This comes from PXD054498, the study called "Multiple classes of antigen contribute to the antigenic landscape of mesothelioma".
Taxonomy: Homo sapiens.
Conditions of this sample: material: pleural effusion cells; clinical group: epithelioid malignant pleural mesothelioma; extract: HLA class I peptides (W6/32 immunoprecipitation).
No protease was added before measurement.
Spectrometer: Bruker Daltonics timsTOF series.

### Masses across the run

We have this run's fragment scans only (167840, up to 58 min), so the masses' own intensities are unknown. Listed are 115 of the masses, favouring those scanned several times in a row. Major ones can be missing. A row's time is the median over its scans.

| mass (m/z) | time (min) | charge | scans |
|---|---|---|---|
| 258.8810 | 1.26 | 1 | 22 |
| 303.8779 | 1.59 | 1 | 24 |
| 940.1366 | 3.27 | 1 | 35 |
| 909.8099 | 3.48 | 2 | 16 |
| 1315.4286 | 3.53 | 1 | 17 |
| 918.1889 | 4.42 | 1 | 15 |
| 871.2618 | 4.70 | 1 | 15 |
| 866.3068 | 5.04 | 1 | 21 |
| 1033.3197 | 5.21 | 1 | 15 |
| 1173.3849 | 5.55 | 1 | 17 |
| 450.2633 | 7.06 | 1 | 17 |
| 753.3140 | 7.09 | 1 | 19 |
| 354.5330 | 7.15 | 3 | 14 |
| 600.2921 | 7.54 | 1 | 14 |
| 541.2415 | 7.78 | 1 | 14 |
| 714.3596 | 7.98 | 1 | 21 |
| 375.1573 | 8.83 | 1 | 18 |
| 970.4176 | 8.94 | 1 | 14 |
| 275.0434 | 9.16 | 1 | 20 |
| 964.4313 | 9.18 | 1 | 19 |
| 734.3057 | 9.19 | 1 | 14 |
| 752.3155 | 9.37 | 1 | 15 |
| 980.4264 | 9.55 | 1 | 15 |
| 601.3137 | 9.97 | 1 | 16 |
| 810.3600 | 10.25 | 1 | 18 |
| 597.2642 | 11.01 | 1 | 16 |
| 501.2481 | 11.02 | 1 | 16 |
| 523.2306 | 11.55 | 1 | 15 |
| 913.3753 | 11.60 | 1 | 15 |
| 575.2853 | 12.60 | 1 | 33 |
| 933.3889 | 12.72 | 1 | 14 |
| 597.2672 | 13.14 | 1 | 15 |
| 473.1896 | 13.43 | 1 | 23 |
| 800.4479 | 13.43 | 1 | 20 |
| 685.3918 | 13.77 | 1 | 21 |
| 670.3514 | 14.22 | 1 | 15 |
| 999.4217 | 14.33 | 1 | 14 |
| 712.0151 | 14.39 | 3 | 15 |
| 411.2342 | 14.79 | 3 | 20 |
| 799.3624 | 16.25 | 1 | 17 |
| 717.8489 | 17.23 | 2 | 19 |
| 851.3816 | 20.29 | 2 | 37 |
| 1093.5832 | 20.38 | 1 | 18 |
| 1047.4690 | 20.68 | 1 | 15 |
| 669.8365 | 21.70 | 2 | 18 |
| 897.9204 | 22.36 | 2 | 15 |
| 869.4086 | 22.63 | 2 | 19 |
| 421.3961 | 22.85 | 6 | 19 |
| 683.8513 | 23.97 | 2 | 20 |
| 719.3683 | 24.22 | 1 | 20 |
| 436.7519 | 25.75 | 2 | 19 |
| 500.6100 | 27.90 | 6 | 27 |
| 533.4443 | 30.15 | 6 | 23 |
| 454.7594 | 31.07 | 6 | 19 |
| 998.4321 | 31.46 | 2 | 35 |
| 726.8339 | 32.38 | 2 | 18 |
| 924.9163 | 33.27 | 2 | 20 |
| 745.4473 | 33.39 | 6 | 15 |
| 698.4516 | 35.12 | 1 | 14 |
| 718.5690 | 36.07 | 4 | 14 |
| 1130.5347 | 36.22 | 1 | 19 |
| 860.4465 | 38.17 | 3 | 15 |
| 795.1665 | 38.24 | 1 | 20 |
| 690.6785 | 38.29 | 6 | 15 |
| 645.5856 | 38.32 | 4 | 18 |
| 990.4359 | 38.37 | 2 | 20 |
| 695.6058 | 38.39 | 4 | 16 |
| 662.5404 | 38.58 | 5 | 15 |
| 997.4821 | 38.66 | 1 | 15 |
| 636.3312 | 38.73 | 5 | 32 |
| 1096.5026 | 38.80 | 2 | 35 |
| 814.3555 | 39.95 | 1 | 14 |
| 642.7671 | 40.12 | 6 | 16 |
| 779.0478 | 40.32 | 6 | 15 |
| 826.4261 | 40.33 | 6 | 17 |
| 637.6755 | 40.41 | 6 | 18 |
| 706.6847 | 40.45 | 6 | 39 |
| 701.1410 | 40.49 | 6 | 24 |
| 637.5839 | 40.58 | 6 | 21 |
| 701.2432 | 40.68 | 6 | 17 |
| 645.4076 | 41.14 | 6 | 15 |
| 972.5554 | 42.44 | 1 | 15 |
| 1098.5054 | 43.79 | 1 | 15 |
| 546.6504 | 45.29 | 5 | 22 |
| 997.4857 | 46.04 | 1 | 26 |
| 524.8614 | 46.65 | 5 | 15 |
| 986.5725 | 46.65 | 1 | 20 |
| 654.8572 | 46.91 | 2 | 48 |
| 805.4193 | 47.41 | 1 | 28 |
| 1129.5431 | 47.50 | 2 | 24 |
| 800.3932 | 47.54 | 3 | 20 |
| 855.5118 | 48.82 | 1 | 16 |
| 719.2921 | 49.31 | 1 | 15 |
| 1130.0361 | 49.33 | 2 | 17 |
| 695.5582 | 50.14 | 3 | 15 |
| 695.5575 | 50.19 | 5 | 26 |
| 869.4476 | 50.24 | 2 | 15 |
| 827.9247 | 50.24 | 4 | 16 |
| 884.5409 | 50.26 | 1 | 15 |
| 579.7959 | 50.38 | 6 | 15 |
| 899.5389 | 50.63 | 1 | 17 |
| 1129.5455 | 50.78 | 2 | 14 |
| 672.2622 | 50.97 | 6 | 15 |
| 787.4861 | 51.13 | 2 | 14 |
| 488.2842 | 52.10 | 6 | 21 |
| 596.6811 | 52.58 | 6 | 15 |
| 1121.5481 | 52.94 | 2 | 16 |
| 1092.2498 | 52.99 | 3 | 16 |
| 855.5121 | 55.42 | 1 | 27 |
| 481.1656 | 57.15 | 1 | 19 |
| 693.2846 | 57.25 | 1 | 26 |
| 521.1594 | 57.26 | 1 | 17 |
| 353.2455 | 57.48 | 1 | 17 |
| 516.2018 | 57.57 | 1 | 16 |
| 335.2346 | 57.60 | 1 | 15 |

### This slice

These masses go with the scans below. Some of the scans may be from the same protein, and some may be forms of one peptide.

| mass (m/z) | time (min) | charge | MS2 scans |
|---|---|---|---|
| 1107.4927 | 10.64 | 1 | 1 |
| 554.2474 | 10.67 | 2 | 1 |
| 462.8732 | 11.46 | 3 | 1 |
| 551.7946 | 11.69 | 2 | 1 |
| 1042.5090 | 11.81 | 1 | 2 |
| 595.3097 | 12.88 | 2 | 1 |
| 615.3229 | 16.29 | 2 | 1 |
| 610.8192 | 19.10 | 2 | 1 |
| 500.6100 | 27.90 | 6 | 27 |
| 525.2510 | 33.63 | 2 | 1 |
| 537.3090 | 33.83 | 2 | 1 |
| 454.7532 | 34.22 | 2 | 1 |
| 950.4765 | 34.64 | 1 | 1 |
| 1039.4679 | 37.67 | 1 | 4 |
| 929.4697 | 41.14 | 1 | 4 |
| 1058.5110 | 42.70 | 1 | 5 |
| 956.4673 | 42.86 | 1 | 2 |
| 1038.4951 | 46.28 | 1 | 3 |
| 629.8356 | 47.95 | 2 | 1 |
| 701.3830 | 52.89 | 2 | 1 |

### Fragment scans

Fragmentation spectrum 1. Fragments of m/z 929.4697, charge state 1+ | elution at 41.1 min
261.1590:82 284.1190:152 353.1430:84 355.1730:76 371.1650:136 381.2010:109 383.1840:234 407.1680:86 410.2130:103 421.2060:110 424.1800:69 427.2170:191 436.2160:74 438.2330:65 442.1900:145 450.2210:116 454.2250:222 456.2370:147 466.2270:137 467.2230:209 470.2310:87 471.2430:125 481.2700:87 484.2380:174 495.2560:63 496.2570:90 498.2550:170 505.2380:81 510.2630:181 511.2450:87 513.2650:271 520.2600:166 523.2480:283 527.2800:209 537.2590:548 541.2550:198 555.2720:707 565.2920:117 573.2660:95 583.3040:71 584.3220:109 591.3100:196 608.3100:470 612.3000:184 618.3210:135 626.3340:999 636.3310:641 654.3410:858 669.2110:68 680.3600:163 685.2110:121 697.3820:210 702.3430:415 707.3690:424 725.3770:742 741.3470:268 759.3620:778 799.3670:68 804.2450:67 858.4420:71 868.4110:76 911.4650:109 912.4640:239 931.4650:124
Fragment ions: 702.3430 -> y6, 759.3620 -> y7 +G, 858.4420 -> y8 +V, 454.2250 -> b5, 541.2550 -> b6 +S, 654.3410 -> b7 +L, 725.3770 -> b8 +A, 741.3470 -> y7-18, 436.2160 -> b5-18, 523.2480 -> b6-18, 636.3310 -> b7-18, 707.3690 -> b8-18, 513.2650 -> a6, 697.3820 -> a8, 911.4650 -> prec-18, 284.1190 -> internal GPE, 383.1840 -> internal VGPE, 427.2170 -> internal PESL, 498.2550 -> internal PESLA
Putative IDs: {"AVGPESLAW": "99%"}

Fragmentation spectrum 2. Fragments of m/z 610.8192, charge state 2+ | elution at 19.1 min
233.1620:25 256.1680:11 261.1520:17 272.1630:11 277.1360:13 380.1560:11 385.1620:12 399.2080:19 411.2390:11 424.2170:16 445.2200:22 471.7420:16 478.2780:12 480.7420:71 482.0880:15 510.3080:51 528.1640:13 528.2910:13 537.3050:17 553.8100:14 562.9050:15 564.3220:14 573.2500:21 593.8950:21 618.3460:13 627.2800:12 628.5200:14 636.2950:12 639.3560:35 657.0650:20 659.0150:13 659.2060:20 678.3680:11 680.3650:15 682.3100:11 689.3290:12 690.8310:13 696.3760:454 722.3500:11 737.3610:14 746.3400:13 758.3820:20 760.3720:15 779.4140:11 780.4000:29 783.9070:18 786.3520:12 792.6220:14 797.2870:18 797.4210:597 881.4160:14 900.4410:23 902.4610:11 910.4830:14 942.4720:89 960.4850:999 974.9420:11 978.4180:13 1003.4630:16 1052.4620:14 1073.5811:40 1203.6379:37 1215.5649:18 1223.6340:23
Fragment ions: 411.2390 -> y3 +VHR, 510.3080 -> y4 +V, 639.3560 -> y5 +E, 696.3760 -> y6 +G, 797.4210 -> y7 +T, 399.2080 -> y7^2+, 960.4850 -> y8 +Y, 480.7420 -> y8^2+, 1073.5811 -> y9 +I, 537.3050 -> y9^2+, 261.1520 -> b2 +FI, 424.2170 -> b3 +Y, 678.3680 -> y6-18, 779.4140 -> y7-18, 780.4000 -> y7-17, 942.4720 -> y8-18, 471.7420 -> y8-18^2+, 528.2910 -> y9-18^2+, 233.1620 -> a2
Putative IDs: {"FIYTGEVVHR": "99%"}

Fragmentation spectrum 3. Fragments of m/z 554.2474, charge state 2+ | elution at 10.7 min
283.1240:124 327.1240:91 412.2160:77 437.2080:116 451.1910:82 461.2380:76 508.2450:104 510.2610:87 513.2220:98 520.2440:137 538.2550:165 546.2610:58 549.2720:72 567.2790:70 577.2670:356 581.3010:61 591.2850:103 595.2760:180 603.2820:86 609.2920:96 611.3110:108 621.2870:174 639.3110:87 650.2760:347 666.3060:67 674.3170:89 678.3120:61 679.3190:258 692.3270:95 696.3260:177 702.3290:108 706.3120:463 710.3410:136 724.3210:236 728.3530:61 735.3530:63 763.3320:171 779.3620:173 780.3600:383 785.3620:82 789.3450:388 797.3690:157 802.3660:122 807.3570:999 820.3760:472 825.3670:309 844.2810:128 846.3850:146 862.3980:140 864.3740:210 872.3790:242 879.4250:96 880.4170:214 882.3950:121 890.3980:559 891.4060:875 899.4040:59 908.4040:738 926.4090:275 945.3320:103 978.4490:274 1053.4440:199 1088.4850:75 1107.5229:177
Fragment ions: 283.1240 -> y2 +TY, 513.2220 -> y4 +ET, 650.2760 -> y5 +H, 763.3320 -> y6 +I, 820.3760 -> y7 +G, 891.4060 -> y8 +A, 978.4490 -> y9 +S, 595.2760 -> b6, 724.3210 -> b7 +E, 825.3670 -> b8 +T, 926.4090 -> b9 +T, 802.3660 -> y7-18, 437.2080 -> y8-18^2+, 327.1240 -> b4-18, 577.2670 -> b6-18, 706.3120 -> b7-18, 807.3570 -> b8-18, 908.4040 -> b9-18, 567.2790 -> a6, 696.3260 -> a7, 797.3690 -> a8
Putative IDs: {"ESAGIHETTY": "99%"}
Likely co-fragmented peptide: EVVTSMGTQR (2+), giving 461.2380 -> y4, 679.3190 -> y6, 780.3600 -> y7, 879.4250 -> y8

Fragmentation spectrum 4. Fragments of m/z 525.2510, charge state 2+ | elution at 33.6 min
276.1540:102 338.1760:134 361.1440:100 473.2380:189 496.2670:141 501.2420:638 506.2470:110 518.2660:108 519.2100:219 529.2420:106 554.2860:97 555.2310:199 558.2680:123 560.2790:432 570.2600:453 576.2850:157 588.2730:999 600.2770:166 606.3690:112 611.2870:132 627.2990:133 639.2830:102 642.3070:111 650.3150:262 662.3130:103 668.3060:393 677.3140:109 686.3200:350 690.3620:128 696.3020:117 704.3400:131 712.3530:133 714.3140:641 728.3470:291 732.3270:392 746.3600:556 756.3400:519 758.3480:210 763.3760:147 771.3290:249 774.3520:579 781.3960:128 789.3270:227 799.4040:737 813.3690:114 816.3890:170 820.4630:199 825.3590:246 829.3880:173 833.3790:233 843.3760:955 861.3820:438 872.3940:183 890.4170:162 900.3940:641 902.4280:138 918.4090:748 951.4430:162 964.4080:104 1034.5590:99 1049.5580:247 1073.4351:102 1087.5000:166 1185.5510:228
Fragment ions: 276.1540 -> y3 +SGL, 686.3200 -> y6 +HSW, 799.4040 -> y7 +L, 501.2420 -> b4, 588.2730 -> b5 +S, 774.3520 -> b6 +W, 861.3820 -> b7 +S, 918.4090 -> b8 +G, 668.3060 -> y6-18, 781.3960 -> y7-18, 570.2600 -> b5-18, 756.3400 -> b6-18, 843.3760 -> b7-18, 900.3940 -> b8-18, 560.2790 -> a5, 746.3600 -> a6, 833.3790 -> a7, 890.4170 -> a8, 338.1760 -> internal LHS, 361.1440 -> internal SWS
Putative IDs: {"SYLHSWSGL": "99%"}

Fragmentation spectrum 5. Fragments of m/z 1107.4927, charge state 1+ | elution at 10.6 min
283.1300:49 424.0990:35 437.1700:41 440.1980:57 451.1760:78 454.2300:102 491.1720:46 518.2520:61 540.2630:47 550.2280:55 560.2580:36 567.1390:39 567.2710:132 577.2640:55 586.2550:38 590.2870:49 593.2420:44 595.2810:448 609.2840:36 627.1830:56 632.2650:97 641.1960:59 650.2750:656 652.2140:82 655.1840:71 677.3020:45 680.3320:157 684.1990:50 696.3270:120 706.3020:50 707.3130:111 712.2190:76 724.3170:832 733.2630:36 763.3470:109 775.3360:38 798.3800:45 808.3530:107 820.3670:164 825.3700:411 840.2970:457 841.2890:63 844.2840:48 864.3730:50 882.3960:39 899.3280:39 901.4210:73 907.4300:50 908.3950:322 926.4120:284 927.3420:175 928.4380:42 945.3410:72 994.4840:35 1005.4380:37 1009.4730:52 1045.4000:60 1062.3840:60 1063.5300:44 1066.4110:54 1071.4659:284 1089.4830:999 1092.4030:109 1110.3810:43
Same neutral mass as scan 3, in a different charge state and at about the same time. Recurring here: scan 3's b6, b7, b8, b9, y2, y5, y6 and y7.
Fragment ions: 283.1300 -> y2 +TY, 650.2750 -> y5 +HET, 763.3470 -> y6 +I, 820.3670 -> y7 +G, 595.2810 -> b6, 724.3170 -> b7 +E, 825.3700 -> b8 +T, 926.4120 -> b9 +T, 632.2650 -> y5-18, 577.2640 -> b6-18, 706.3020 -> b7-18, 908.3950 -> b9-18, 696.3270 -> a7, 1089.4830 -> prec-18
Putative IDs: {"ESAGIHETTY": "99%"}

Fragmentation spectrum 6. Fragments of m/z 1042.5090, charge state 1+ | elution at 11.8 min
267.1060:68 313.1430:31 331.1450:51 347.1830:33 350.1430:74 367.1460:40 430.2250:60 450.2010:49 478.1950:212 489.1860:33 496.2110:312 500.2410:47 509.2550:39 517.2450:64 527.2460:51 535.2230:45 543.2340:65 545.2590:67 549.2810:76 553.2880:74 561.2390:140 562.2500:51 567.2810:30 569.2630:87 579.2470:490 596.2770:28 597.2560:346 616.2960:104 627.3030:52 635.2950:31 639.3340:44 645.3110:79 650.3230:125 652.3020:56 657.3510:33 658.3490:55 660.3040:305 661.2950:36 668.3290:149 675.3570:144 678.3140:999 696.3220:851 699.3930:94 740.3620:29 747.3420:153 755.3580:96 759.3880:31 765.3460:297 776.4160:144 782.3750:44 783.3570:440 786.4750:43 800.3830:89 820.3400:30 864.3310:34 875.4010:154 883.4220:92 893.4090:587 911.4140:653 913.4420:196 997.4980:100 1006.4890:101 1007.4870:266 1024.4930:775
Fragment ions: 347.1830 -> y3 +SQL, 675.3570 -> y6 +QTV, 776.4160 -> y7 +T, 267.1060 -> b2 +EH, 496.2110 -> b4 +TQ, 597.2560 -> b5 +T, 696.3220 -> b6 +V, 783.3570 -> b7 +S, 911.4140 -> b8 +Q, 657.3510 -> y6-18, 759.3880 -> y7-17, 478.1950 -> b4-18, 579.2470 -> b5-18, 678.3140 -> b6-18, 765.3460 -> b7-18, 893.4090 -> b8-18, 569.2630 -> a5, 668.3290 -> a6, 755.3580 -> a7, 883.4220 -> a8, 1024.4930 -> prec-18, 430.2250 -> internal TQTV
Putative IDs: {"EHTQTVSQL": "99%"}

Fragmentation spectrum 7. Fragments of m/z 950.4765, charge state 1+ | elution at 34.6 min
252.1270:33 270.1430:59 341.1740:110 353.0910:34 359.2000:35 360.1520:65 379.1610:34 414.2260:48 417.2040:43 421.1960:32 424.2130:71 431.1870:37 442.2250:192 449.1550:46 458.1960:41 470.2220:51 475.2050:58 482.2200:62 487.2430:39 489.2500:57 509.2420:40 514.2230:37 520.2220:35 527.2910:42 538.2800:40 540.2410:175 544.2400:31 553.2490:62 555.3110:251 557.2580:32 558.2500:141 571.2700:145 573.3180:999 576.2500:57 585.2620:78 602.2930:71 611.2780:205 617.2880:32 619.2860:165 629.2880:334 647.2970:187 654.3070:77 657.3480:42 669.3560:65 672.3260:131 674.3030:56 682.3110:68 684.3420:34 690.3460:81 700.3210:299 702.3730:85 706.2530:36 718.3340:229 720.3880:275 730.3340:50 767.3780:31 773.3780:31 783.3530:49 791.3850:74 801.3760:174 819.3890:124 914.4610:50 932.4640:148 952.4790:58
Fragment ions: 573.3180 -> y6, 720.3880 -> y7 +F, 475.2050 -> b4, 576.2500 -> b5 +T, 647.2970 -> b6 +A, 718.3340 -> b7 +A, 819.3890 -> b8 +T, 555.3110 -> y6-18, 702.3730 -> y7-18, 558.2500 -> b5-18, 629.2880 -> b6-18, 700.3210 -> b7-18, 801.3760 -> b8-18, 690.3460 -> a7, 791.3850 -> a8, 932.4640 -> prec-18, 252.1270 -> internal PTA-18, 270.1430 -> internal PTA, 341.1740 -> internal PTAA, 417.2040 -> internal FPTA, 442.2250 -> internal PTAAT
Putative IDs: {"ETFPTAATL": "99%"}

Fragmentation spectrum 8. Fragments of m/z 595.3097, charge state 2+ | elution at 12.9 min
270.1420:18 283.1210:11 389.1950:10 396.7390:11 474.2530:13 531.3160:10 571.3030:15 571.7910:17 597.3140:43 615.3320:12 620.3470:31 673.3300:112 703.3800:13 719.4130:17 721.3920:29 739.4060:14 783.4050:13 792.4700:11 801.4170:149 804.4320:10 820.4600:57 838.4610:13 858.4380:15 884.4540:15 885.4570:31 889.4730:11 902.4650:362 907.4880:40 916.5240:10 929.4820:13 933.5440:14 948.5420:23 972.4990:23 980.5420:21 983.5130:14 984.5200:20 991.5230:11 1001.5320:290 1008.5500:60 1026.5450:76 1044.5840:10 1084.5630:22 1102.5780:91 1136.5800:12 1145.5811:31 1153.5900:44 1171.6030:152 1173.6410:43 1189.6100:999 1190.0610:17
Fragment ions: 673.3300 -> y5, 801.4170 -> y6 +K, 902.4650 -> y7 +T, 1001.5320 -> y8 +V, 1102.5780 -> y9 +T, 389.1950 -> b4, 820.4600 -> b7 +KRF, 907.4880 -> b8 +S, 1008.5500 -> b9 +T, 783.4050 -> y6-18, 884.4540 -> y7-18, 983.5130 -> y8-18, 1084.5630 -> y9-18, 270.1420 -> b3-18, 889.4730 -> b8-18, 991.5230 -> b9-17, 792.4700 -> a7, 980.5420 -> a9, 1189.6100 -> prec
Putative IDs: {"STVTKRFSTY": "99%"}

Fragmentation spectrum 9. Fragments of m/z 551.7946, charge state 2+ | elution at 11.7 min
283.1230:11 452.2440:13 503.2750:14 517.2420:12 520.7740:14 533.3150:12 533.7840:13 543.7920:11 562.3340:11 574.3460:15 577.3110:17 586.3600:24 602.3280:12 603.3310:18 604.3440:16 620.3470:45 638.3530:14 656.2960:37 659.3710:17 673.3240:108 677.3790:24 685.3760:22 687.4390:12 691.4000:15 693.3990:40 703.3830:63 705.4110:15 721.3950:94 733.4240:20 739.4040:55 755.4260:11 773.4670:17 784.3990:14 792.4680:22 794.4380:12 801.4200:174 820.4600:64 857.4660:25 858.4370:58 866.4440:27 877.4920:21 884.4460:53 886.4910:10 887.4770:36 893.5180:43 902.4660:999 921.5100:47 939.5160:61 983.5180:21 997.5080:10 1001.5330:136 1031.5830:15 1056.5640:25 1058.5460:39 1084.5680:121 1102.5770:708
Against scan 8, this peptide measures about 87.03 Da lighter. The peaks in common include that scan's y5, y6, y7 and y8. Moved by the same mass: that scan's b7 to 733.4240 (b6 here), b8 to 820.4600 (b7 here), b9 to 921.5100 (b8 here).
Fragment ions: 283.1230 -> y2 +TY, 673.3240 -> y5 +RFS, 801.4200 -> y6 +K, 902.4660 -> y7 +T, 1001.5330 -> y8 +V, 586.3600 -> b5, 733.4240 -> b6 +F, 820.4600 -> b7 +S, 921.5100 -> b8 +T, 656.2960 -> y5-17, 784.3990 -> y6-17, 884.4460 -> y7-18, 983.5180 -> y8-18, 452.2440 -> b8-18^2+, 792.4680 -> a7, 893.5180 -> a8, 1102.5770 -> prec, 533.3150 -> internal TKRF
Putative IDs: {"TVTKRFSTY": "99%"}

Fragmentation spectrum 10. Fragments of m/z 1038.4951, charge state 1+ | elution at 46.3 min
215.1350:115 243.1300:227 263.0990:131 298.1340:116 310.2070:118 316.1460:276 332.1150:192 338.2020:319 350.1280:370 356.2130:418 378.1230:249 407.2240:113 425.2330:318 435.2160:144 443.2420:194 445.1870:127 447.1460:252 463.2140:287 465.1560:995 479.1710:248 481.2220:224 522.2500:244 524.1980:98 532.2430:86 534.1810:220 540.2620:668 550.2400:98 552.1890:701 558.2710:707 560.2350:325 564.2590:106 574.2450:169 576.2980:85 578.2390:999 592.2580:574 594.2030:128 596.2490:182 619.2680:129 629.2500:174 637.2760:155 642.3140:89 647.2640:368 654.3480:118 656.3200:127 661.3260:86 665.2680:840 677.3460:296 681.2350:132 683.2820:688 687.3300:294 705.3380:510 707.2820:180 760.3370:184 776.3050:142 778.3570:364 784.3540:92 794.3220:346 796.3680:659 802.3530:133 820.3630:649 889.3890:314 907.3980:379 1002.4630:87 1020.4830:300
Fragment ions: 481.2220 -> y4, 596.2490 -> y5 +D, 683.2820 -> y6 +S, 796.3680 -> y7 +I, 243.1300 -> b2 +EI, 356.2130 -> b3 +I, 443.2420 -> b4 +S, 558.2710 -> b5 +D, 705.3380 -> b6 +F, 820.3630 -> b7 +D, 907.3980 -> b8 +S, 316.1460 -> y3-18, 463.2140 -> y4-18, 578.2390 -> y5-18, 665.2680 -> y6-18, 778.3570 -> y7-18, 425.2330 -> b4-18, 540.2620 -> b5-18, 687.3300 -> b6-18, 802.3530 -> b7-18, 889.3890 -> b8-18, 215.1350 -> a2, 677.3460 -> a6, 1020.4830 -> prec-18, 263.0990 -> internal DF, 332.1150 -> internal SDF-18, 350.1280 -> internal SDF, 378.1230 -> internal DFD, 465.1560 -> internal SDFD
Putative IDs: {"EIISDFDSL": "99%"}

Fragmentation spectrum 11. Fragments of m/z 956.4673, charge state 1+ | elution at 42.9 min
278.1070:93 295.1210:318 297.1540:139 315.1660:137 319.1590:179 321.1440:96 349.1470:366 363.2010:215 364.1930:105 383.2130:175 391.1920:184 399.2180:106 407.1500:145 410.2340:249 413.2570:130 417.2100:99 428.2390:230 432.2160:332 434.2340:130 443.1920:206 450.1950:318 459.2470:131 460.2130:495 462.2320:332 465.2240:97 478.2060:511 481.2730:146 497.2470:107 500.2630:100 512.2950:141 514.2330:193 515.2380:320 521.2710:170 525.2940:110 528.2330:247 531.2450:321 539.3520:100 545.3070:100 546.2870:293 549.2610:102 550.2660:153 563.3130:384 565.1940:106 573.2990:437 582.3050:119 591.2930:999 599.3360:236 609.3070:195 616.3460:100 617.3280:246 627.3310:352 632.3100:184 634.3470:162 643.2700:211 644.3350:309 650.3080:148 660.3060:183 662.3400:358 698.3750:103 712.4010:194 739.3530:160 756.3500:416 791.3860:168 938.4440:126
Fragment ions: 295.1210 -> y2 +EF, 643.2700 -> y6, 756.3500 -> y7 +I, 428.2390 -> b5, 591.2930 -> b6 +Y, 662.3400 -> b7 +A, 791.3860 -> b8 +E, 410.2340 -> b5-18, 573.2990 -> b6-18, 644.3350 -> b7-18, 563.3130 -> a6, 634.3470 -> a7, 938.4440 -> prec-18, 278.1070 -> internal GGY, 349.1470 -> internal GGYA, 391.1920 -> internal IGGY
Putative IDs: {"SIIGGYAEF": "99%"}

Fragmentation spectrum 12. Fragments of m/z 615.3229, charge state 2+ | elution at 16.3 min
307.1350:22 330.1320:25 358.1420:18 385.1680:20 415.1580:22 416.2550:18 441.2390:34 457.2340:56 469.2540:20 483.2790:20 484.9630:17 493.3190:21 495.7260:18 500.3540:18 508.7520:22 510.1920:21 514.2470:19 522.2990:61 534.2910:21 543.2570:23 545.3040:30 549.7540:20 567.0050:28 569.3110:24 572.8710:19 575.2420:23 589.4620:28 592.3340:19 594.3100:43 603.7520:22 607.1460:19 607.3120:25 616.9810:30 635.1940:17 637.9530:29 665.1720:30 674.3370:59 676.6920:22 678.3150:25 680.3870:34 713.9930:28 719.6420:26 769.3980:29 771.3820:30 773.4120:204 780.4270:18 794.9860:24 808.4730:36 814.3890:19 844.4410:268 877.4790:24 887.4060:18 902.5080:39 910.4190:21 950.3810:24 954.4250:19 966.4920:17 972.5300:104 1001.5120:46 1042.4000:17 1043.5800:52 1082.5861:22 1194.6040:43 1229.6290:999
Fragment ions: 416.2550 -> y3 +QLR, 545.3040 -> y4 +E, 674.3370 -> y5 +E, 773.4120 -> y6 +V, 844.4410 -> y7 +A, 972.5300 -> y8 +K, 1043.5800 -> y9 +A, 522.2990 -> y9^2+, 457.2340 -> b5, 814.3890 -> b8 +VEE, 1229.6290 -> prec
Putative IDs: {"DAAKAVEEQLR": "99%"}

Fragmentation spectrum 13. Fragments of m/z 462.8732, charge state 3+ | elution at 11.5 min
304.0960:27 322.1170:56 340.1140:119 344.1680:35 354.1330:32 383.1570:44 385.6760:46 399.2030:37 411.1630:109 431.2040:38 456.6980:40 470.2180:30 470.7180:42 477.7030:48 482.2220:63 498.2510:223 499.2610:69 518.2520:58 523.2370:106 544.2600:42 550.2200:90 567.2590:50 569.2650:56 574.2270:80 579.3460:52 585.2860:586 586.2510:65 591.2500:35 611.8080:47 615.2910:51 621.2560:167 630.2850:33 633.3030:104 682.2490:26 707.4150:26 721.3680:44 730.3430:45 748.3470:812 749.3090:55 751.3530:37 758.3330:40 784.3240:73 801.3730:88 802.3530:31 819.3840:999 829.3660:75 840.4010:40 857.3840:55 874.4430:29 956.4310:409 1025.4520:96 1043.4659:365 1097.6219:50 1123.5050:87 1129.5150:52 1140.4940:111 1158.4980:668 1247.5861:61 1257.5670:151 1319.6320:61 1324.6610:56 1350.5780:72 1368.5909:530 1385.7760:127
Fragment ions: 498.2510 -> y3 +HRW, 585.2860 -> y4 +S, 748.3470 -> y5 +Y, 819.3840 -> y6 +A, 956.4310 -> y7 +H, 1043.4659 -> y8 +S, 1158.4980 -> y9 +D, 1257.5670 -> y10 +V, 344.1680 -> y2-17, 730.3430 -> y5-18, 801.3730 -> y6-18, 470.2180 -> y7-17^2+, 1025.4520 -> y8-18, 1140.4940 -> y9-18, 550.2200 -> b5-18, 621.2560 -> b6-18, 784.3240 -> b7-18, 411.1630 -> internal DSHA, 544.2600 -> internal YSHR, 499.2610 -> y3 iso1
Putative IDs: {"EVDSHAYSHRW": "99%"}

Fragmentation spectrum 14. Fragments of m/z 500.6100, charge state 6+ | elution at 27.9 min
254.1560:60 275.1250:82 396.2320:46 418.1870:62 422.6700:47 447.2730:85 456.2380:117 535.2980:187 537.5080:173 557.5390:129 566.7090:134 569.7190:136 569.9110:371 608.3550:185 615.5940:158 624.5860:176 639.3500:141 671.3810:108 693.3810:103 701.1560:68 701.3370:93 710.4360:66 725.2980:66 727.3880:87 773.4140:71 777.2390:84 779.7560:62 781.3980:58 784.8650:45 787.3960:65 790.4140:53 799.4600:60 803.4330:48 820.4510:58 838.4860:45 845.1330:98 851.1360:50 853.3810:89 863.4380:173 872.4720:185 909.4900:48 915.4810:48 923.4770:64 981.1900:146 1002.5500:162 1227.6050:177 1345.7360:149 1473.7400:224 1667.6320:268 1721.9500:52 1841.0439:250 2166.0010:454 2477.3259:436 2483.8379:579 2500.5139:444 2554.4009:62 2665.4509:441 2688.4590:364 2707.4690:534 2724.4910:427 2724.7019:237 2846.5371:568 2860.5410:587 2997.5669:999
Fragment ions: nothing assigned
Putative IDs: no confident match

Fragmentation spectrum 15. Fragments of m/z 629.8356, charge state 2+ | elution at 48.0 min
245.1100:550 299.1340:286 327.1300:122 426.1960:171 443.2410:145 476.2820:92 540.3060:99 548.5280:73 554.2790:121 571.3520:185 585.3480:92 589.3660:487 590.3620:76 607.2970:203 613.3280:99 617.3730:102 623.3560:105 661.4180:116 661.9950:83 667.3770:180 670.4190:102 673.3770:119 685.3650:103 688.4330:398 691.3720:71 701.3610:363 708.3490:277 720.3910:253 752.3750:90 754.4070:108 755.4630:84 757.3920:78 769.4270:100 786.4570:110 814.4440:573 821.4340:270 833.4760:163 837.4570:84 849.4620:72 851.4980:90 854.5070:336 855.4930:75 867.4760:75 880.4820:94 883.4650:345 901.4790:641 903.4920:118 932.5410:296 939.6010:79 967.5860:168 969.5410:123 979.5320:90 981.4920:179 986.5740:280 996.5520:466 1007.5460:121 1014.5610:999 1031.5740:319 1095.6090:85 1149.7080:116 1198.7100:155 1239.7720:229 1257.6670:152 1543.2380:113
Fragment ions: 245.1100 -> y2 +PE, 833.4760 -> y7, 932.5410 -> y8 +V, 1095.6090 -> y9 +Y, 327.1300 -> b2 +YY, 426.1960 -> b3 +V, 554.2790 -> b4 +K, 701.3610 -> b5 +F, 814.4440 -> b6 +L, 901.4790 -> b7 +S, 1014.5610 -> b8 +L, 540.3060 -> y5-18, 883.4650 -> b7-18, 996.5520 -> b8-18, 299.1340 -> a2, 786.4570 -> a6, 986.5740 -> a8, 476.2820 -> internal KFLS
Putative IDs: {"YYVKFLSLPE": "99%"}

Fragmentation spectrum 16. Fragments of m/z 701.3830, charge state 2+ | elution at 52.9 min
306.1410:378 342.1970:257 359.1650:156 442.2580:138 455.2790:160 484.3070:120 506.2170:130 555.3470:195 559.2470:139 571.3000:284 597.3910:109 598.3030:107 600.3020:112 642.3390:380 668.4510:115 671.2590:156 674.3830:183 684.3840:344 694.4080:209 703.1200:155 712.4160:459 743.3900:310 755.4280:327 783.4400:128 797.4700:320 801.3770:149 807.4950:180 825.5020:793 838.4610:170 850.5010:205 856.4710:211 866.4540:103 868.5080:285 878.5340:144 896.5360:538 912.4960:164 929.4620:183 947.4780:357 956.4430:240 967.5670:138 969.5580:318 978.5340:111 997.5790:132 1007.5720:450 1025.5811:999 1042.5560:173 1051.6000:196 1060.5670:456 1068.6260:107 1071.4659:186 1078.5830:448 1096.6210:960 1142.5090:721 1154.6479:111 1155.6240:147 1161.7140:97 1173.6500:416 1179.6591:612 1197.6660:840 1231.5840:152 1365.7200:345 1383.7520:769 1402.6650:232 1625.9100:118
Fragment ions: 306.1410 -> y2 +TW, 506.2170 -> y4 +EA, 947.4780 -> y8, 1060.5670 -> y9 +L, 1173.6500 -> y10 +I, 342.1970 -> b3 +EVI, 455.2790 -> b4 +L, 712.4160 -> b6 +KE, 825.5020 -> b7 +L, 896.5360 -> b8 +A, 1025.5811 -> b9 +E, 1096.6210 -> b10 +A, 1197.6660 -> b11 +T, 359.1650 -> y3-18, 559.2470 -> y5-18, 801.3770 -> y7-18, 929.4620 -> y8-18, 1042.5560 -> y9-18, 1155.6240 -> y10-18, 694.4080 -> b6-18, 807.4950 -> b7-18, 878.5340 -> b8-18, 1007.5720 -> b9-18, 1078.5830 -> b10-18, 1179.6591 -> b11-18, 997.5790 -> a9, 1068.6260 -> a10, 442.2580 -> internal KELA, 484.3070 -> internal ILKE
Putative IDs: {"EVILKELAEATW": "99%"}

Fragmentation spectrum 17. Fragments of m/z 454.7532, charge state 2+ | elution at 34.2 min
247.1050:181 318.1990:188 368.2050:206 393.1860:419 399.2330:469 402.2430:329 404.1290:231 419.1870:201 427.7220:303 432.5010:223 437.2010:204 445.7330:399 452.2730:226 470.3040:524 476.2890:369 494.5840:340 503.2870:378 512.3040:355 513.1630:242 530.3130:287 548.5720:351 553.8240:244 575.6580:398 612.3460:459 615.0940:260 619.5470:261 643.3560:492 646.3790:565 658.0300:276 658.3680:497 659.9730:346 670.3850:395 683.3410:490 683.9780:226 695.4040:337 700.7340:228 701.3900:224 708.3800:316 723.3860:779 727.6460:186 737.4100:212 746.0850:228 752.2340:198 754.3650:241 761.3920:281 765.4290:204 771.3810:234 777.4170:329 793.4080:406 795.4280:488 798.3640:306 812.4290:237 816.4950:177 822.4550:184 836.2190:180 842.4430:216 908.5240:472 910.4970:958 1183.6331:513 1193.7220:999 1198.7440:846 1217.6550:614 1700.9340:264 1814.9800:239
Fragment ions: nothing assigned
Putative IDs: unknown

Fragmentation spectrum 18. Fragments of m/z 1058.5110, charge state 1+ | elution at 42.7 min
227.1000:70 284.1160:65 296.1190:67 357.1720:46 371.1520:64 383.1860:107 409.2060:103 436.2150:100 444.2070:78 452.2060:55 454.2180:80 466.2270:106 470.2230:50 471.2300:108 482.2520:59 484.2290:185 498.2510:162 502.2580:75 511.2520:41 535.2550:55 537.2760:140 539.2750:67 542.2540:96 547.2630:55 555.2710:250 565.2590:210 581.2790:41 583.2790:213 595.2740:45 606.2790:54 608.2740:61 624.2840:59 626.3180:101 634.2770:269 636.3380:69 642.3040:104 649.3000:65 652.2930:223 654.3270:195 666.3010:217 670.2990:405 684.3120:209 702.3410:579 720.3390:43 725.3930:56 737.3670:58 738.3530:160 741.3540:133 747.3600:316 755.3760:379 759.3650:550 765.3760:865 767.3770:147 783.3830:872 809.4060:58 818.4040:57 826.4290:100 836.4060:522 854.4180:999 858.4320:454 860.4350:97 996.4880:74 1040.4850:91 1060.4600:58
Relative to scan 1, this peptide measures about 129.04 Da heavier. The peaks in common include scan 1's y6, y7 and y8. Moved by the same mass: scan 1's b6 to 670.2990 (b7 here), b7 to 783.3830 (b8 here), b8 to 854.4180 (b9 here).
Fragment ions: 702.3410 -> y6, 759.3650 -> y7 +G, 858.4320 -> y8 +V, 357.1720 -> b4, 454.2180 -> b5 +P, 670.2990 -> b7 +ES, 783.3830 -> b8 +L, 854.4180 -> b9 +A, 741.3540 -> y7-18, 436.2150 -> b5-18, 565.2590 -> b6-18, 652.2930 -> b7-18, 765.3760 -> b8-18, 836.4060 -> b9-18, 642.3040 -> a7, 826.4290 -> a9, 1040.4850 -> prec-18, 227.1000 -> internal PE, 371.1520 -> internal GPES, 383.1860 -> internal VGPE, 498.2510 -> internal PESLA
Putative IDs: {"EAVGPESLAW": "99%"}

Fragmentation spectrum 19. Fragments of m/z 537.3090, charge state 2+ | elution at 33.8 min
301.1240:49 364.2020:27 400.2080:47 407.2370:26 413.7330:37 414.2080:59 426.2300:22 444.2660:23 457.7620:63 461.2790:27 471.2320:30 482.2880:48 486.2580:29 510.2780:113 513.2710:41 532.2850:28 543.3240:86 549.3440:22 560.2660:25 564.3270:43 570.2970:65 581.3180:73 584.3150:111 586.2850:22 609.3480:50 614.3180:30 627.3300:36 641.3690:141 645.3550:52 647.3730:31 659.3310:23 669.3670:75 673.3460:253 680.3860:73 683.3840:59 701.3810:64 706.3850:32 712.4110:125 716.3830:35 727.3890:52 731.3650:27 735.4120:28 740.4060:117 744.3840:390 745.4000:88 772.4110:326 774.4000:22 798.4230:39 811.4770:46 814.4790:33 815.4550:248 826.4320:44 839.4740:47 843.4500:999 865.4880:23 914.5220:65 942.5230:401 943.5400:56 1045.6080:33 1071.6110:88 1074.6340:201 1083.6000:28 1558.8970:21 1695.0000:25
Fragment ions: 564.3270 -> y5, 701.3810 -> y6 +H, 814.4790 -> y7 +L, 510.2780 -> b4, 673.3460 -> b5 +Y, 772.4110 -> b6 +V, 843.4500 -> b7 +A, 942.5230 -> b8 +V, 826.4320 -> b7-17, 482.2880 -> a4, 645.3550 -> a5, 815.4550 -> a7, 914.5220 -> a8, 301.1240 -> internal HY, 414.2080 -> internal LHY, 471.2320 -> internal HYVA, 513.2710 -> internal LHYV, 943.5400 -> b8 iso1
Putative IDs: {"MKLHYVAVL": "99%"}

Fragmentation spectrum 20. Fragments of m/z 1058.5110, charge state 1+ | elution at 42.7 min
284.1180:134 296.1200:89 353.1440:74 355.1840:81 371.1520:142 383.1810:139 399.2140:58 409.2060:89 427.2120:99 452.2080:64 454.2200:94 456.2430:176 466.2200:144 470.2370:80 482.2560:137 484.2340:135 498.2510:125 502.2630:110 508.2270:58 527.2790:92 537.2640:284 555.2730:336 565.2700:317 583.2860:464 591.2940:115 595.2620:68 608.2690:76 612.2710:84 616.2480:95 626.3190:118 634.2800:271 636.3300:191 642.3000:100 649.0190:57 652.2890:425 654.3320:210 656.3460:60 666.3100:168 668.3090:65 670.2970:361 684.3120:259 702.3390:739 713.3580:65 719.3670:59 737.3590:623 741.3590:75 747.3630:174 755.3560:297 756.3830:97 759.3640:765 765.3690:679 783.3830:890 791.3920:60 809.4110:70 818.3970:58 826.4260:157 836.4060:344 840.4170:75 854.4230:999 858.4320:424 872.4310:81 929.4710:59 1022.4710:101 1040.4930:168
Same precursor as scan 18 and at about the same time. Shared peaks include scan 18's b5, b7, b8, b9, y6, y7 and y8.
Fragment ions: 702.3390 -> y6, 759.3640 -> y7 +G, 858.4320 -> y8 +V, 929.4710 -> y9 +A, 454.2200 -> b5, 670.2970 -> b7 +ES, 783.3830 -> b8 +L, 854.4230 -> b9 +A, 741.3590 -> y7-18, 840.4170 -> y8-18, 652.2890 -> b7-18, 765.3690 -> b8-18, 836.4060 -> b9-18, 642.3000 -> a7, 826.4260 -> a9, 1040.4930 -> prec-18, 284.1180 -> internal GPE, 371.1520 -> internal GPES, 427.2120 -> internal PESL, 498.2510 -> internal PESLA
Putative IDs: {"EAVGPESLAW": "99%"}

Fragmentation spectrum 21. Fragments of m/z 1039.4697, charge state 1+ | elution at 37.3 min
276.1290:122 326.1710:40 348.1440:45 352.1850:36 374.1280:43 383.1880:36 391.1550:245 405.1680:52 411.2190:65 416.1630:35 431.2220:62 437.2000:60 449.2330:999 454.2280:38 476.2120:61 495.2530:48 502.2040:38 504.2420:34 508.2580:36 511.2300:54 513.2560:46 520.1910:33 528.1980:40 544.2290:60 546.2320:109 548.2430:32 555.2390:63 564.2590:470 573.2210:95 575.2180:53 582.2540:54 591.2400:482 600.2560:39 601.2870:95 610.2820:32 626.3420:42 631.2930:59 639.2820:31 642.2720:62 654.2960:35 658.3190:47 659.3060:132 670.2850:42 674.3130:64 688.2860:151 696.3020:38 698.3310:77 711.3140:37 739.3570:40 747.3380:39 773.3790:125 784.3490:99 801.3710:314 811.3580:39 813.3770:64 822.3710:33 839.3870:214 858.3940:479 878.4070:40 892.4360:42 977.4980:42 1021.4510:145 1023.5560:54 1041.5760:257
Fragment ions: 352.1850 -> y3 +LGY, 449.2330 -> y4 +P, 564.2590 -> y5 +D, 839.3870 -> y7 +FQ, 348.1440 -> b3 +AEF, 476.2120 -> b4 +Q, 591.2400 -> b5 +D, 688.2860 -> b6 +P, 801.3710 -> b7 +L, 858.3940 -> b8 +G, 431.2220 -> y4-18, 674.3130 -> y6-18, 822.3710 -> y7-17, 573.2210 -> b5-18, 670.2850 -> b6-18, 784.3490 -> b7-17, 773.3790 -> a7, 1021.4510 -> prec-18, 276.1290 -> internal FQ, 326.1710 -> internal DPL, 383.1880 -> internal DPLG, 391.1550 -> internal FQD, 405.1680 -> internal EFQ, 454.2280 -> internal QDPL
Putative IDs: {"AEFQDPLGY": "99%"}

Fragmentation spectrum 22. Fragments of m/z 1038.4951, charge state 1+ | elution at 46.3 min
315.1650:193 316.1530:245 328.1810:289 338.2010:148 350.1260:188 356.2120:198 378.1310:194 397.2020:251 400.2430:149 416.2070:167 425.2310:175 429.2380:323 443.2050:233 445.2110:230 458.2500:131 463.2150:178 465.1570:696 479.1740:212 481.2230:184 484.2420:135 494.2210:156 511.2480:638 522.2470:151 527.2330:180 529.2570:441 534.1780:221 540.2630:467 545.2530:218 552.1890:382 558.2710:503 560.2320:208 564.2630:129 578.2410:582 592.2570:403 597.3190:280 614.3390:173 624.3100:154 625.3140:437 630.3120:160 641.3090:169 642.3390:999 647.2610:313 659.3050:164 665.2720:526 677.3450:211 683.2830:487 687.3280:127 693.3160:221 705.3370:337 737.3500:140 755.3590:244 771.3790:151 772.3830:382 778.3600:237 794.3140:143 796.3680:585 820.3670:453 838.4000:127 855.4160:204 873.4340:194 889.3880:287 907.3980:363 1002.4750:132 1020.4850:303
Same precursor as scan 10 and at about the same time. Recurring here: scan 10's b3, b5, b6, b7, b8, y4, y6 and y7.
Fragment ions: 481.2230 -> y4, 683.2830 -> y6 +SD, 796.3680 -> y7 +I, 356.2120 -> b3 +EII, 558.2710 -> b5 +SD, 705.3370 -> b6 +F, 820.3670 -> b7 +D, 907.3980 -> b8 +S, 316.1530 -> y3-18, 463.2150 -> y4-18, 578.2410 -> y5-18, 665.2720 -> y6-18, 778.3600 -> y7-18, 425.2310 -> b4-18, 540.2630 -> b5-18, 687.3280 -> b6-18, 889.3880 -> b8-18, 677.3450 -> a6, 1020.4850 -> prec-18, 350.1260 -> internal SDF, 378.1310 -> internal DFD, 465.1570 -> internal SDFD
Putative IDs: {"EIISDFDSL": "99%"}
Likely co-fragmented peptide: DVISNIETF (1+), giving 328.1810 -> b3, 529.2570 -> b5, 642.3390 -> b6, 771.3790 -> b7

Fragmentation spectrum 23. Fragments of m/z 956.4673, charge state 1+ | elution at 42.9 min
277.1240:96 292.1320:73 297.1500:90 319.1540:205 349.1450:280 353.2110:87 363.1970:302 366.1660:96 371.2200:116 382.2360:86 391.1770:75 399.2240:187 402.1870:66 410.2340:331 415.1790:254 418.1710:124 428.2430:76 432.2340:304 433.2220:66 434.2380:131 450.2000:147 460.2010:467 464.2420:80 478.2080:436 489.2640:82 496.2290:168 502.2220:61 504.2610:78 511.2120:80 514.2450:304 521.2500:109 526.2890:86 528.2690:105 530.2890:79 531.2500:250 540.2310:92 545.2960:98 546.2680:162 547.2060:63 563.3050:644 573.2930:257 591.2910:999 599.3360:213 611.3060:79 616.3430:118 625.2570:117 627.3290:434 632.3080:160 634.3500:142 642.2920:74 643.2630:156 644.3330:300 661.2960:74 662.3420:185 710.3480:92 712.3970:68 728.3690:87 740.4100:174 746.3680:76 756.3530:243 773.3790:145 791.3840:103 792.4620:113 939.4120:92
Same precursor as scan 11 and at about the same time. The peaks in common include that scan's b5, b6, b7, b8, y6 and y7.
Fragment ions: 366.1660 -> y3 +AEF, 643.2630 -> y6 +GGY, 756.3530 -> y7 +I, 371.2200 -> b4, 428.2430 -> b5 +G, 591.2910 -> b6 +Y, 662.3420 -> b7 +A, 791.3840 -> b8 +E, 511.2120 -> y4-18, 625.2570 -> y6-18, 353.2110 -> b4-18, 410.2340 -> b5-18, 573.2930 -> b6-18, 644.3330 -> b7-18, 773.3790 -> b8-18, 563.3050 -> a6, 634.3500 -> a7, 939.4120 -> prec-17, 349.1450 -> internal GGYA
Putative IDs: {"SIIGGYAEF": "99%"}

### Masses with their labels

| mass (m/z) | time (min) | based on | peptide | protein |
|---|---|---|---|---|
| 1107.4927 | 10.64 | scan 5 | ESAGIHETTY | ACTA1 (or a close relative) |
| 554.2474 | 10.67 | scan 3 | ESAGIHETTY | ACTA1 (or a close relative) |
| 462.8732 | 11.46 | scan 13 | EVDSHAYSHRW | PLXDC2 |
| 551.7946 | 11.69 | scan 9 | TVTKRFSTY | RIPOR1 |
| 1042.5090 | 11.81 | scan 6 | EHTQTVSQL | GCC2 |
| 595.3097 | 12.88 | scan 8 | STVTKRFSTY | RIPOR1 |
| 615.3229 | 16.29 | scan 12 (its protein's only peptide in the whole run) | DAAKAVEEQLR | PPP1R35 (rests on one peptide) |
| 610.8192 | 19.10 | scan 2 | FIYTGEVVHR | PLXDC2 |
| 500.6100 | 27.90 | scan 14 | unknown | - |
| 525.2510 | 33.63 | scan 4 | SYLHSWSGL | GCC2 |
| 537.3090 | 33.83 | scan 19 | MKLHYVAVL | TWSG1 |
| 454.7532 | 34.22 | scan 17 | unknown | - |
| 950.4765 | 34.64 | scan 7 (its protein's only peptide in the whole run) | ETFPTAATL | E4F1 (rests on one peptide) |
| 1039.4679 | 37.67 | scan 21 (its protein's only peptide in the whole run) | AEFQDPLGY | KDM5D (rests on one peptide) |
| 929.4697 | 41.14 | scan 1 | AVGPESLAW | RIPOR1 |
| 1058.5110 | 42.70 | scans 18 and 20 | EAVGPESLAW | RIPOR1 |
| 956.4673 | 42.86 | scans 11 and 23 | SIIGGYAEF | CPVL |
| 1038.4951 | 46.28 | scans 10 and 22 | EIISDFDSL | ADCY3 |
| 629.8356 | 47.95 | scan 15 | YYVKFLSLPE | CPVL |
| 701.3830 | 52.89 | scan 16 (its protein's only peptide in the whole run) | EVILKELAEATW | ZBED1 (rests on one peptide) |

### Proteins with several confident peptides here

- Scans 1, 8, 9, 18 and 20: 4 peptides of Rho family-interacting cell polarization regulator 1 (RIPOR1, Q6ZS17). These scans cover residues 339-348 and 470-479 of its 1223 residues.
- Scans 2 and 13: 2 peptides of Plexin domain-containing protein 2 (PLXDC2, Q6UX71). These scans cover residues 55-65 and 182-191 of its 529 residues.
- Scans 4 and 6: 2 peptides of GRIP and coiled-coil domain-containing protein 2 (GCC2, Q8IWJ2). These scans cover residues 1424-1432 and 1675-1683 of its 1684 residues.
- Scans 11, 15 and 23: 2 peptides of Probable serine carboxypeptidase CPVL (CPVL, Q9H3G5). These scans cover residues 244-252 and 328-337 of its 476 residues.